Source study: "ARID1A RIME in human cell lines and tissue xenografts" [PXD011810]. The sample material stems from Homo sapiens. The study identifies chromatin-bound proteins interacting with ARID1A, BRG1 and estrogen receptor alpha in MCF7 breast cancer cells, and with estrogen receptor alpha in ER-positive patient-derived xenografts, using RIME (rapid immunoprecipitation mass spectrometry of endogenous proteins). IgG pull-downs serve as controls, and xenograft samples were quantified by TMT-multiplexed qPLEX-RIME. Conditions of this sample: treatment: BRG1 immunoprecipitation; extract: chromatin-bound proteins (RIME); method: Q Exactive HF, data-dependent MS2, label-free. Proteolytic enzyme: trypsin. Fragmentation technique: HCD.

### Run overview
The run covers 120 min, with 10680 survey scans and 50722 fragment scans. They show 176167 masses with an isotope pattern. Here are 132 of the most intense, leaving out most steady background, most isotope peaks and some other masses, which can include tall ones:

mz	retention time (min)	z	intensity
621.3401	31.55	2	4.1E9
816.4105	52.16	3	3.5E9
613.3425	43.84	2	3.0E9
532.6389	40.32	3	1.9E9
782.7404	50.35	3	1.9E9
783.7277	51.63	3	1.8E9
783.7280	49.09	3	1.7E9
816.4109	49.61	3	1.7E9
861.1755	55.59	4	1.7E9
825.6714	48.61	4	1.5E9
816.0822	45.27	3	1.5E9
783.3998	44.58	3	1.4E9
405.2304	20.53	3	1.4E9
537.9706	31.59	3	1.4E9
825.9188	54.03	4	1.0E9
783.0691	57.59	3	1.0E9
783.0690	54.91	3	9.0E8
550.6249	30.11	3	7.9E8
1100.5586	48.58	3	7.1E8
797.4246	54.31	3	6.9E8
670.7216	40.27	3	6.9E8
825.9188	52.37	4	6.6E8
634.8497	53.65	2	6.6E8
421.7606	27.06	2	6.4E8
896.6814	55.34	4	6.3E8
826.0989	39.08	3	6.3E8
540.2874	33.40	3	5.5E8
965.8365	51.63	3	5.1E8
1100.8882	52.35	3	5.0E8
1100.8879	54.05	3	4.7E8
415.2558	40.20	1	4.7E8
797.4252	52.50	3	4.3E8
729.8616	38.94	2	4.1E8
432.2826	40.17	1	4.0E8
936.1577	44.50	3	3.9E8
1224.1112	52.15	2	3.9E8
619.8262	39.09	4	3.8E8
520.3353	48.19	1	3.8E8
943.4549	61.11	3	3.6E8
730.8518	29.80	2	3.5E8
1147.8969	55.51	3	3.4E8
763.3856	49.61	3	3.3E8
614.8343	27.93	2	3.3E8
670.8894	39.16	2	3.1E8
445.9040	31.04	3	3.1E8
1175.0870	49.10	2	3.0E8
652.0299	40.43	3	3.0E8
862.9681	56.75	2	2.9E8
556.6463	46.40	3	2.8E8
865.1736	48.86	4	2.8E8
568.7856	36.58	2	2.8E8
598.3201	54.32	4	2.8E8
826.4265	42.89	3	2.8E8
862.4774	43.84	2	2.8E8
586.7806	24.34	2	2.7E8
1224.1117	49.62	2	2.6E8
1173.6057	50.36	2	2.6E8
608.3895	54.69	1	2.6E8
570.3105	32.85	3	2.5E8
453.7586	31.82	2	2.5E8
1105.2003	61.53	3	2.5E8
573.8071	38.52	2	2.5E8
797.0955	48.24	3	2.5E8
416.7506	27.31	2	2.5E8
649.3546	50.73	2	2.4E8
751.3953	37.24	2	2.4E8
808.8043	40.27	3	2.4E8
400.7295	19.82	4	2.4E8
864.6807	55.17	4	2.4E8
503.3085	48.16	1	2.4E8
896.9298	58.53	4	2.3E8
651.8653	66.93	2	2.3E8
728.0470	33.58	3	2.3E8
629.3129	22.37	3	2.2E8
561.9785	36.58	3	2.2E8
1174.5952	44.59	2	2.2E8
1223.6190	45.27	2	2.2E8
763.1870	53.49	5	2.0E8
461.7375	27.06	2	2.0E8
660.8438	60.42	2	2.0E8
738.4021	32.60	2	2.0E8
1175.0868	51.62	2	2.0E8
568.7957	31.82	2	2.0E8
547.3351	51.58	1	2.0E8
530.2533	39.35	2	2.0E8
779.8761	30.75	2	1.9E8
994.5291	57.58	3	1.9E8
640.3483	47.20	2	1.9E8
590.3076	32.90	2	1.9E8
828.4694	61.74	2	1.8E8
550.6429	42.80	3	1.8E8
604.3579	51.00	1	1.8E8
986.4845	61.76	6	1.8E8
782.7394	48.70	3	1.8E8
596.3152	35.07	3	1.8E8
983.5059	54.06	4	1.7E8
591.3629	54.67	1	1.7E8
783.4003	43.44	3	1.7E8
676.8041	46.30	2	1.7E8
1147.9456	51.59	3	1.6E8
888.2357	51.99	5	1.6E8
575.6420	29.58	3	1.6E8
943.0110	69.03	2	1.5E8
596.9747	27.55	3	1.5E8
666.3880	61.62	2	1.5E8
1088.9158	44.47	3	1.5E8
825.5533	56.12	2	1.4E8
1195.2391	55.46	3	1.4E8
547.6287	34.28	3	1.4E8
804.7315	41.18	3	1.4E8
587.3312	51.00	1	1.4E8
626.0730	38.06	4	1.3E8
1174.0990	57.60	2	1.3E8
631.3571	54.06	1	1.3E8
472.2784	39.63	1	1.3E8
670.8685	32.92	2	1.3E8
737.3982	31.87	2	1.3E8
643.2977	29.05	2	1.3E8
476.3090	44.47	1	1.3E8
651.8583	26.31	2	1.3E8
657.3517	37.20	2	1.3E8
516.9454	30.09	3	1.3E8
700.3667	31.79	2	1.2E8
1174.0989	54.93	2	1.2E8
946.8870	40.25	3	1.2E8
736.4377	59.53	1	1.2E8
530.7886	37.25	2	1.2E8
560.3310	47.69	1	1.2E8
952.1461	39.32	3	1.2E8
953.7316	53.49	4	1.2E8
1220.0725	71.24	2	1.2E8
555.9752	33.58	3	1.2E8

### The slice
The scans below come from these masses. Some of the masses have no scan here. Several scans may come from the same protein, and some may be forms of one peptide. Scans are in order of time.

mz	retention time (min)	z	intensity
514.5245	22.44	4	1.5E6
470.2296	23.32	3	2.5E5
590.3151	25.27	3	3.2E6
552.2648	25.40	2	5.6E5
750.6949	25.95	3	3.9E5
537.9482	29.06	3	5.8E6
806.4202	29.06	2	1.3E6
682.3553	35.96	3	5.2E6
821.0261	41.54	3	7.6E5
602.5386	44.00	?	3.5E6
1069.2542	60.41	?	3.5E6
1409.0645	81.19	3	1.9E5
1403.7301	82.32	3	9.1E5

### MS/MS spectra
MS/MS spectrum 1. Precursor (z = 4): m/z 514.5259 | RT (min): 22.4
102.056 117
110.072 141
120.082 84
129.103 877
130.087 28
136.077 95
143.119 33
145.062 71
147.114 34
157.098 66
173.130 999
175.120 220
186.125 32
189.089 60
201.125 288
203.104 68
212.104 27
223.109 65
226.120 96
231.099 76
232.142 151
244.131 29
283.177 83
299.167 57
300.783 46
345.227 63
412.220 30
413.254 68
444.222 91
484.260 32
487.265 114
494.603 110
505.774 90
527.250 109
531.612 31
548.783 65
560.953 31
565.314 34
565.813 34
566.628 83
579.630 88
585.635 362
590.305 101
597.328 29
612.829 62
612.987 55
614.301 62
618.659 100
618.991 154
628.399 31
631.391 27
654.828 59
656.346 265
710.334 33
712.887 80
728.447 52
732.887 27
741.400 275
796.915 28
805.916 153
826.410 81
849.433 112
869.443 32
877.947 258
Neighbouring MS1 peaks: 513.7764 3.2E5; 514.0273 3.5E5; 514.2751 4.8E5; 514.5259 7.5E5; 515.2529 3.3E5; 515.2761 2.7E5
Marked peaks: a(2) at 173.130 | int(VG-28) at 129.103 | y(15)^3 at 585.635 | b(2) at 201.125 | y(12)^2 at 741.400 | y(10)^2 at 656.346 | y(15)^2 at 877.947 | y(1) at 175.120 | y(16)^3 M+1 at 618.991 | y(13)^2 at 805.916 | immonium H at 110.072 | immonium E at 102.056 | y(14)^2 at 849.433 | y(12)^3 at 494.603 | y(16)^3 at 618.659 | int(VGS-18) at 226.120 | y(14)^3 at 566.628 | y(11)^2 at 712.887 | int(GS) at 145.062 | int(VG) at 157.098 | y(8)^2 at 548.783 | y(9)^2 at 612.829 | y(4)^2 at 299.167 | y(7)^2 at 484.260 | y(15)-17^2 at 869.443 | int(VGS) at 244.131 | y(4) at 597.328 | y(13)-18^2 at 796.915 | y(12)-17^2 at 732.887
Suggested sequence: SLVGSEGLSKEQLEHRER isolated at M+1 (99%)
From: B-cell CLL/lymphoma 9-like protein (BCL9L, Q86UU0)

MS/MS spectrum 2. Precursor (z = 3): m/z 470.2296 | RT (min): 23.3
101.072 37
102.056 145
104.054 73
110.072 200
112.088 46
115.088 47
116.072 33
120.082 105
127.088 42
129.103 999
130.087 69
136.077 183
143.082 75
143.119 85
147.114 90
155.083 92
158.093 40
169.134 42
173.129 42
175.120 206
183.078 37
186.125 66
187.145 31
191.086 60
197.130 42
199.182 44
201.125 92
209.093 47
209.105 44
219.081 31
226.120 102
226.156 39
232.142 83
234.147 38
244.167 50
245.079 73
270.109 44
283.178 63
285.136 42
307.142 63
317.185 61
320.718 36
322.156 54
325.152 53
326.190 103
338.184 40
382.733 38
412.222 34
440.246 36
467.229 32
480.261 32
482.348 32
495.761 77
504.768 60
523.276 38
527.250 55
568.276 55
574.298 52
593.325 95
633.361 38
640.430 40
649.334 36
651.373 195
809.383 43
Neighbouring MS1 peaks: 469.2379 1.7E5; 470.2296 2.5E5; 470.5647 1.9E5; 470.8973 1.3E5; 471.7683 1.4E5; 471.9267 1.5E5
Marked peaks: y(1)-18 at 129.103 | immonium H at 110.072 | y(6) at 651.373 | immonium E at 102.056 | y(6)^2 at 326.190 | a(2) at 155.083 | y(1) at 147.114 | y(9)-18^2 at 495.761 | immonium M at 104.054 | y(1)-17 at 130.087 | y(9)^2 at 504.768 | immonium R-17 at 112.088 | b(3) at 270.109 | y(7)^2 at 382.733 | immonium Q at 101.072 | b(2) at 183.078 | y(8)^2 at 440.246
Suggested sequence: (-17.03)-QASMEDIPGRGHK (99%)
From: Latexin (LXN, Q9BS40)

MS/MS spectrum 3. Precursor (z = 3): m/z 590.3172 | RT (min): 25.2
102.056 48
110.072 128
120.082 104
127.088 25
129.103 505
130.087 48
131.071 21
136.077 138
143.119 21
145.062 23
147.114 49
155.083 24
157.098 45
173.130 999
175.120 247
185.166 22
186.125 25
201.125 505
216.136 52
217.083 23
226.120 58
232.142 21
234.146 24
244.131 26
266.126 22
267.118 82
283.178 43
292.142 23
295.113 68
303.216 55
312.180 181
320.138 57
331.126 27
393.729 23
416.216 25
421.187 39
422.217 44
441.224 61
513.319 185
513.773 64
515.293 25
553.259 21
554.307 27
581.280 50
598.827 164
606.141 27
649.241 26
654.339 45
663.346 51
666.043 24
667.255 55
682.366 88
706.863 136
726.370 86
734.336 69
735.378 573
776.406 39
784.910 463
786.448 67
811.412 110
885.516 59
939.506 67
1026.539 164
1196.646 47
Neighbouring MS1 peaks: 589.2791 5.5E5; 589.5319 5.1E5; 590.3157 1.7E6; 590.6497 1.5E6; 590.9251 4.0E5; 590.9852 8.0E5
Marked peaks: a(2) at 173.130 | y(13)^2 at 735.378 | int(VG-28) at 129.103 | b(2) at 201.125 | y(14)^2 at 784.910 | y(1) at 175.120 | y(2) at 312.180 | y(10)^2 at 598.827 | y(8) at 1026.539 | y(12)^2 at 706.863 | immonium H at 110.072 | y(6) at 811.412 | y(5) at 682.366 | y(13)-18^2 at 726.370 | y(7) at 939.506 | y(8)^2 at 513.773 | y(3) at 441.224 | int(VGS-18) at 226.120 | int(SK) at 216.136 | y(11)^2 at 663.346 | immonium E at 102.056 | y(10) at 1196.646 | int(VG) at 157.098 | y(11)-18^2 at 654.339 | y(4) at 554.307 | int(GSEG) at 331.126 | int(VGS) at 244.131 | int(GS) at 145.062 | int(SE) at 217.083
Suggested sequence: SLVGSEGLSKEQLEHR (99%)
From: B-cell CLL/lymphoma 9-like protein (BCL9L, Q86UU0)

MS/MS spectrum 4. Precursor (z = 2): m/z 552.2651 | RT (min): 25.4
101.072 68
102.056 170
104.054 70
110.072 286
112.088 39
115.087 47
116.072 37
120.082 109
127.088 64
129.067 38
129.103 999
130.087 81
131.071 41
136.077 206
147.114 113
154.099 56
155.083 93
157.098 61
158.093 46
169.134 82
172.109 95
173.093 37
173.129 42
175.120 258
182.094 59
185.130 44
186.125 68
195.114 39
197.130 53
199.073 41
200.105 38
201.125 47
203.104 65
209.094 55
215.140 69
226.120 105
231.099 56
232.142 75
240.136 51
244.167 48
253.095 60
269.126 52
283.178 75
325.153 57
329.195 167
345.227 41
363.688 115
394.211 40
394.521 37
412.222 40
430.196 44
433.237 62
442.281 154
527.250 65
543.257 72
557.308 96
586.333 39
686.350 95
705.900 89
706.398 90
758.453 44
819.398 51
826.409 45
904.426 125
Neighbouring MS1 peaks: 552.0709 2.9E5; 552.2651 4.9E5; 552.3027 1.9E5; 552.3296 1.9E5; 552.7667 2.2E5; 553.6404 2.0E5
Marked peaks: y(1) at 175.120 | immonium E at 102.056 | y(3) at 329.195 | y(4) at 442.281 | y(8) at 904.426 | y(5) at 557.308 | y(6) at 686.350 | a(2) at 172.109 | y(2) at 232.142 | p-18^2 at 543.257 | immonium M at 104.054 | a(1) at 101.072 | b(2)-18 at 182.094 | b(3)-18 at 269.126 | y(1)-17 at 158.093 | immonium R-17 at 112.088 | b(2) at 200.105
Suggested sequence: QASMEDIPGR (99%)
From: Latexin (LXN, Q9BS40)

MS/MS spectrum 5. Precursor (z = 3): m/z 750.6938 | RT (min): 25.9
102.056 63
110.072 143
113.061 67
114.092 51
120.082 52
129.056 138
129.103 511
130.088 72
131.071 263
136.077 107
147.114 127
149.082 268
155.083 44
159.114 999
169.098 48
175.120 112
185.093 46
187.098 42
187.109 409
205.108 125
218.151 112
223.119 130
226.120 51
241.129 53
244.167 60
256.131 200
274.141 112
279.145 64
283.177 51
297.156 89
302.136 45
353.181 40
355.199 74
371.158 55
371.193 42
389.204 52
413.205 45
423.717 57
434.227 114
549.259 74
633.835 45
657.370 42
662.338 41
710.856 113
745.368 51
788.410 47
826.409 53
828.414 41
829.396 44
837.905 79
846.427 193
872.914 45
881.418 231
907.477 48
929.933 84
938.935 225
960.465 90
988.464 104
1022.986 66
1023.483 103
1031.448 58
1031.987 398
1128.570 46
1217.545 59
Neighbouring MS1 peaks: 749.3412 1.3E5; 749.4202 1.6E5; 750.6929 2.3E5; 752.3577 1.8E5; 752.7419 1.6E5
Marked peaks: a(2) at 159.114 | y(1)-18 at 129.103 | b(2) at 187.109 | y(20)^2 at 1031.987 | y(17)^2 at 881.418 | y(18)^2 at 938.935 | b(3)-18 at 256.131 | y(8) at 846.427 | y(1) at 147.114 | y(4) at 434.227 | b(3) at 274.141 | y(2) at 218.151 | y(19)^2 at 988.464 | y(20)-18^2 M+1 at 1023.483 | y(18)-18^2 at 929.933 | y(16)^2 at 837.905 | y(5) at 549.259 | b(4)-18 at 355.199 | y(1)-17 at 130.088 | y(20)-18^2 at 1022.986 | immonium E at 102.056 | y(8)^2 at 423.717 | b(2)-18 at 169.098 | int(PS) at 185.093 | y(17)-17^2 at 872.914 | int(PSLD) at 413.205 | int(SVD) at 302.136 | y(8)-17 at 829.396 | y(6) at 662.338 | y(8)-18 at 828.414
Suggested sequence: SVSVDSGEQREAGTPSLDSEAK isolated at M+1 (99%)
From: B-cell CLL/lymphoma 9-like protein (BCL9L, Q86UU0)

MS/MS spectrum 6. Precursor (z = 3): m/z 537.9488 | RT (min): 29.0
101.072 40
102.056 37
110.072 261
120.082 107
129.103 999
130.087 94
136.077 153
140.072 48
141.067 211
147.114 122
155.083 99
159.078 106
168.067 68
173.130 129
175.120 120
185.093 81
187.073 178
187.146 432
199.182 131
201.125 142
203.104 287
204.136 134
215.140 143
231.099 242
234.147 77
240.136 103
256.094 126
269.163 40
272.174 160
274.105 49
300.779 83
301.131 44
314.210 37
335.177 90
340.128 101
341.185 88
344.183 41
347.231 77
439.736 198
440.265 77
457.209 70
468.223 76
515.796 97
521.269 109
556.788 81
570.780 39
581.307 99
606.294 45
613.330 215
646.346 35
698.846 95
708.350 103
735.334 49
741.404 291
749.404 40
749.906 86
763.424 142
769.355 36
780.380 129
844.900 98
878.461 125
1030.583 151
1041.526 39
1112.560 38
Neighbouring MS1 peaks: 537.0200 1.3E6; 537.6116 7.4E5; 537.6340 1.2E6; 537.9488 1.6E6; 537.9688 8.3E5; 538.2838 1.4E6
Marked peaks: y(6) at 741.404 | immonium H at 110.072 | y(10)^2 at 613.330 | y(7)^2 at 439.736 | b(2) at 187.073 | y(2) at 272.174 | immonium Y at 136.077 | b(3)-18 at 256.094 | y(7) at 878.461 | y(1) at 175.120 | y(8)^2 at 521.269 | a(2) at 159.078 | y(9)^2 at 556.788 | b(3) at 274.105 | immonium Q at 101.072 | y(8) at 1041.526 | y(9) at 1112.560 | int(SIL) at 314.210
Suggested sequence: ADSILAYHQQNVPR (99%)
From: B-cell CLL/lymphoma 9-like protein (BCL9L, Q86UU0)
Likely co-fragmented peptide: IKSDHPGISITDLSK (3+), giving y(1) at 147.114 | y(2) at 234.147 | y(3) at 347.231 | b(5) at 581.307 | y(7) at 763.424 | y(10) at 1030.583

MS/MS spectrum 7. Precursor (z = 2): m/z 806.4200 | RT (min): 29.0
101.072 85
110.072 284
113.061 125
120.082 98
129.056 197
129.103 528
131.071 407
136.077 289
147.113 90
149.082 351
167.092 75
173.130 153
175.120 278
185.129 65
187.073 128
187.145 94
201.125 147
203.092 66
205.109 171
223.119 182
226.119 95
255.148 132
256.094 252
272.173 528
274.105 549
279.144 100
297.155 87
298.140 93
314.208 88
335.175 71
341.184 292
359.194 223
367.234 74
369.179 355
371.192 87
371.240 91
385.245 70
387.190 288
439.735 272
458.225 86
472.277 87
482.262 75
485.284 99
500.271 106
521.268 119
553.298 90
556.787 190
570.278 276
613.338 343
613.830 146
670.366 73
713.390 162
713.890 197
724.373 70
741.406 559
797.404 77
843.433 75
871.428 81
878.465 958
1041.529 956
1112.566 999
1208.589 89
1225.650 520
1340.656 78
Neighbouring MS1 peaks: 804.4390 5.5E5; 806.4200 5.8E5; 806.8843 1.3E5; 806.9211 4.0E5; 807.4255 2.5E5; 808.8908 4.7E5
The same neutral mass as scan 6, in a different charge state and at about the same time. Recurring here: that scan's y(2), y(6), y(7), y(7)^2, y(8), y(8)^2, y(9) and y(9)^2.
Marked peaks: y(9) at 1112.566 | y(7) at 878.465 | y(8) at 1041.529 | y(6) at 741.406 | b(3) at 274.105 | y(2) at 272.173 | y(10) at 1225.650 | b(4)-18 at 369.179 | immonium Y at 136.077 | b(4) at 387.190 | immonium H at 110.072 | y(1) at 175.120 | y(7)^2 at 439.735 | b(3)-18 at 256.094 | a(4) at 359.194 | y(12)^2 M+1 at 713.890 | y(9)^2 at 556.787 | y(12)^2 at 713.390 | int(SI-28) at 173.130 | int(SI) at 201.125 | y(2)-17 at 255.148 | b(2) at 187.073 | y(8)^2 at 521.268 | b(5) at 500.271 | y(4) at 485.284 | y(3) at 371.240 | b(6)-18 at 553.298 | int(SIL) at 314.208 | a(5) at 472.277 | immonium Q at 101.072 | b(8) at 871.428 | b(12) at 1340.656 | b(5)-18 at 482.262 | int(SILA) at 385.245 | y(6)-17 at 724.373 | int(LA) at 185.129
Suggested sequence: ADSILAYHQQNVPR (99%)
From: B-cell CLL/lymphoma 9-like protein (BCL9L, Q86UU0)

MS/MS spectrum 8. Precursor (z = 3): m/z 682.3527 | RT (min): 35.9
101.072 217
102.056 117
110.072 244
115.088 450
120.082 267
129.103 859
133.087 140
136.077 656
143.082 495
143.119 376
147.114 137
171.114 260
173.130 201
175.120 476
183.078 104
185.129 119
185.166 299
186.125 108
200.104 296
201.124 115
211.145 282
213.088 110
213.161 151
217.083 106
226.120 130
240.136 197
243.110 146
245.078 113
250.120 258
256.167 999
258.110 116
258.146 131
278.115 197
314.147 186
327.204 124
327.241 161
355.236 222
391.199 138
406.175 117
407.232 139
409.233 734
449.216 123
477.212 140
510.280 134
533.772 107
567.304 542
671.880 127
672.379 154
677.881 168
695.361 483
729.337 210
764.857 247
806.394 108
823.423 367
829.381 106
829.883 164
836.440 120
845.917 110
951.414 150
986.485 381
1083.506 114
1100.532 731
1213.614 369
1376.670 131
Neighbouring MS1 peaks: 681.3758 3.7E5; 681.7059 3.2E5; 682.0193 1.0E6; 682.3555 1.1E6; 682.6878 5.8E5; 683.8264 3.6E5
Marked peaks: b(3) at 256.167 | y(3) at 409.233 | y(9) at 1100.532 | immonium Y at 136.077 | y(5) at 567.304 | b(2) at 143.082 | y(6) at 695.361 | y(1) at 175.120 | a(2) at 115.088 | y(8) at 986.485 | int(VA-28) at 143.119 | y(10) at 1213.614 | y(7) at 823.423 | int(LV-28) at 185.166 | int(AQ) at 200.104 | int(VA) at 171.114 | int(NY-28) at 250.120 | immonium H at 110.072 | b(4) at 355.236 | immonium Q at 101.072 | int(NY) at 278.115 | int(AQN) at 314.147 | a(4) at 327.241 | int(LV) at 213.161 | int(QN) at 243.110 | int(AQNY) at 477.212 | int(NYI) at 391.199 | y(4) at 510.280 | y(11) at 1376.670 | int(AL) at 185.129 | int(QNY) at 406.175 | y(9)-17 at 1083.506 | y(7)-17 at 806.394
Suggested sequence: AALVAQNYINYQQGTPHR isolated at M+1 (55%); alternatively AALVAQN(+0.98)YINYQQGTPHR (25%); alternatively AALVAQ(+0.98)NYINYQQGTPHR (5%)
From: Latexin (LXN, Q9BS40)

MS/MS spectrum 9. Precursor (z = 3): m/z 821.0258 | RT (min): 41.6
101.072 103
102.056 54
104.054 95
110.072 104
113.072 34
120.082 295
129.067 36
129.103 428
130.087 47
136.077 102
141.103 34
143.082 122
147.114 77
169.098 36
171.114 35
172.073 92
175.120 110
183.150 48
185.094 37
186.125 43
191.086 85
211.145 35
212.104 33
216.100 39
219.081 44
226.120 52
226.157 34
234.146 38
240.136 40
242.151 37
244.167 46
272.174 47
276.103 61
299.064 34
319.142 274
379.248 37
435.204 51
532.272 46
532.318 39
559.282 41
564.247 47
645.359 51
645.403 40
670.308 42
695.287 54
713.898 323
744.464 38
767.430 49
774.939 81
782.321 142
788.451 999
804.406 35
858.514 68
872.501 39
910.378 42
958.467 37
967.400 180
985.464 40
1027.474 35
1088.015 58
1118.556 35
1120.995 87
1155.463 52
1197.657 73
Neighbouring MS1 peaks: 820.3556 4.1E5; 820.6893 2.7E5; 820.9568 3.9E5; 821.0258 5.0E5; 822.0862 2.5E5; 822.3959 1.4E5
Marked peaks: y(8) at 967.400 | y(6) at 782.321 | y(1) at 175.120 | immonium Q at 101.072 | immonium M at 104.054 | y(21)^2 at 1120.995 | a(2) at 191.086 | b(3) at 276.103 | immonium E at 102.056 | y(5) at 695.287 | y(10) at 1155.463 | y(3) at 435.204 | y(4) at 564.247 | b(2) at 219.081 | y(7) at 910.378 | b(9) at 958.467
Suggested sequence: SMGMQRPLGMAGSGMGQSMEMER isolated at M+2 (99%)
From: B-cell CLL/lymphoma 9-like protein (BCL9L, Q86UU0)

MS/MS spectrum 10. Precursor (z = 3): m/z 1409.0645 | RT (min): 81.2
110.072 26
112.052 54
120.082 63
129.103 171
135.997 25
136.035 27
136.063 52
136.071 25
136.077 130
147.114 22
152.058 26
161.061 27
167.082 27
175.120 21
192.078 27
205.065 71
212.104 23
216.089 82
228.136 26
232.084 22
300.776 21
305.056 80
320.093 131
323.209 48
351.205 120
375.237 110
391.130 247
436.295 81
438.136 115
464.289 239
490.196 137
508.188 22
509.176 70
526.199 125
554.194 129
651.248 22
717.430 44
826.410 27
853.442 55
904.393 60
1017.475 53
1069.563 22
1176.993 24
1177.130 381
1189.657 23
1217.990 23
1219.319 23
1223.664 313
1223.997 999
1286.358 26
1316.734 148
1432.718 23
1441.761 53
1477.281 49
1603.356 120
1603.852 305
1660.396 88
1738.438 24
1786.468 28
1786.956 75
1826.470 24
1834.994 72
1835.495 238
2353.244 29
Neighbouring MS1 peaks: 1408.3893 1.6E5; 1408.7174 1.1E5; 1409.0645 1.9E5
Marked peaks: y(21)^2 at 1177.130 | y(30)^2 at 1603.852 | b(4) at 391.130 | int(PPGVL) at 464.289 | y(35)^2 at 1835.495 | b(5)-64 at 490.196 | b(3) at 320.093 | immonium Y at 136.077 | b(5) at 554.194 | a(5) at 526.199 | int(PPGV) at 351.205 | y(3) at 375.237 | y(31)^2 at 1660.396 | y(34)^2 at 1786.956 | b(2) at 205.065 | immonium F at 120.082 | b(9) at 904.393 | y(26)^2 at 1441.761 | b(10) at 1017.475 | y(27)^2 at 1477.281 | y(21) at 2353.244 | int(GVA) at 228.136 | y(33)^2 at 1738.438 | y(35)-18^2 at 1826.470 | b(6) at 651.248 | y(1) at 175.120
Suggested sequence: M(+15.99)GDAYPPGVLPGVASVLN(+0.98)DPELSEVIRPTPTGIPEFDLSR isolated at M+2 (90%)
From: B-cell CLL/lymphoma 9-like protein (BCL9L, Q86UU0)

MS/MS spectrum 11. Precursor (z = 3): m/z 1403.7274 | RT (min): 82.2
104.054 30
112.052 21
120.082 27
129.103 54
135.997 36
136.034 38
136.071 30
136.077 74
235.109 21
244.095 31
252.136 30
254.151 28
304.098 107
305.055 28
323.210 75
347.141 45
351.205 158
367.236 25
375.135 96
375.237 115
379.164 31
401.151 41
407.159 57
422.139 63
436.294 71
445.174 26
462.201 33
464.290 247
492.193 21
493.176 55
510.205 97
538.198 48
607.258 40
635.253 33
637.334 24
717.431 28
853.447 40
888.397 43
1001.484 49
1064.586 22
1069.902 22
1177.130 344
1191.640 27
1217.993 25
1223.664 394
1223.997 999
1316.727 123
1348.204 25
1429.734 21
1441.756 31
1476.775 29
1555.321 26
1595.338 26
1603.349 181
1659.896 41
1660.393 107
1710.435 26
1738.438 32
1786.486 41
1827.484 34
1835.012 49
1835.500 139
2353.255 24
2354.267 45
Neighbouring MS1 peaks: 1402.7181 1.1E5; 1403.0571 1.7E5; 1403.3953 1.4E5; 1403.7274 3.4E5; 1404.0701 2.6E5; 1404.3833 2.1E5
Marked peaks: y(21)^2 at 1177.130 | int(PPGVL) at 464.290 | y(30)^2 at 1603.349 | int(PPGV) at 351.205 | y(3) at 375.237 | b(3) at 304.098 | y(31)^2 M+1 at 1660.393 | a(5) at 510.205 | b(4) at 375.135 | immonium Y at 136.077 | int(GDAY) at 407.159 | b(10) at 1001.484 | b(5) at 538.198 | y(21) M+1 at 2354.267 | a(4) at 347.141 | b(9) at 888.397 | y(31)^2 at 1659.896 | a(6) at 607.258 | b(6) at 635.253 | int(GDA) at 244.095 | int(PPG) at 252.136 | immonium M at 104.054 | y(27)^2 at 1476.775 | int(PGV) at 254.151 | immonium F at 120.082 | y(24)^2 at 1348.204 | int(PGVL) at 367.236 | y(21) at 2353.255 | y(5) at 637.334 | y(13) at 1429.734
Suggested sequence: MGDAYPPGVLPGVASVLNDPELSEVIRPTPTGIPEFDLSR isolated at M+3 (90%)
From: B-cell CLL/lymphoma 9-like protein (BCL9L, Q86UU0)

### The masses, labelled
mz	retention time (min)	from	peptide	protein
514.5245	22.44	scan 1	SLVGSEGLSKEQLEHRER isolated at M+1	BCL9L
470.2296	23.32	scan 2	(-17.03)-QASMEDIPGRGHK	LXN
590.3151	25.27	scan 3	SLVGSEGLSKEQLEHR	BCL9L
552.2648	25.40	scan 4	QASMEDIPGR	LXN
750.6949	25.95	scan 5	SVSVDSGEQREAGTPSLDSEAK isolated at M+1	BCL9L
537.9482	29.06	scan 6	ADSILAYHQQNVPR	BCL9L
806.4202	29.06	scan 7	ADSILAYHQQNVPR	BCL9L
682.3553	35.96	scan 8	AALVAQNYINYQQGTPHR isolated at M+1 (modification uncertain)	LXN
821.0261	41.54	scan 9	SMGMQRPLGMAGSGMGQSMEMER isolated at M+2	BCL9L
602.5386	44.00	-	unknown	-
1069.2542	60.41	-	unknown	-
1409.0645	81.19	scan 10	M(+15.99)GDAYPPGVLPGVASVLN(+0.98)DPELSEVIRPTPTGIPEFDLSR isolated at M+2	BCL9L
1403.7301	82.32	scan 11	MGDAYPPGVLPGVASVLNDPELSEVIRPTPTGIPEFDLSR isolated at M+3	BCL9L

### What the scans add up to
- Scans 1, 3, 5, 6, 7, 9, 10 and 11: 6 peptides of B-cell CLL/lymphoma 9-like protein (BCL9L, Q86UU0). These scans cover residues 116-137, 260-273, 392-409, 688-710 and 1289-1328 of its 1499 residues.
- Scans 2, 4 and 8: 3 peptides of Latexin (LXN, Q9BS40). These scans cover residues 13-30 and 39-51 of its 222 residues.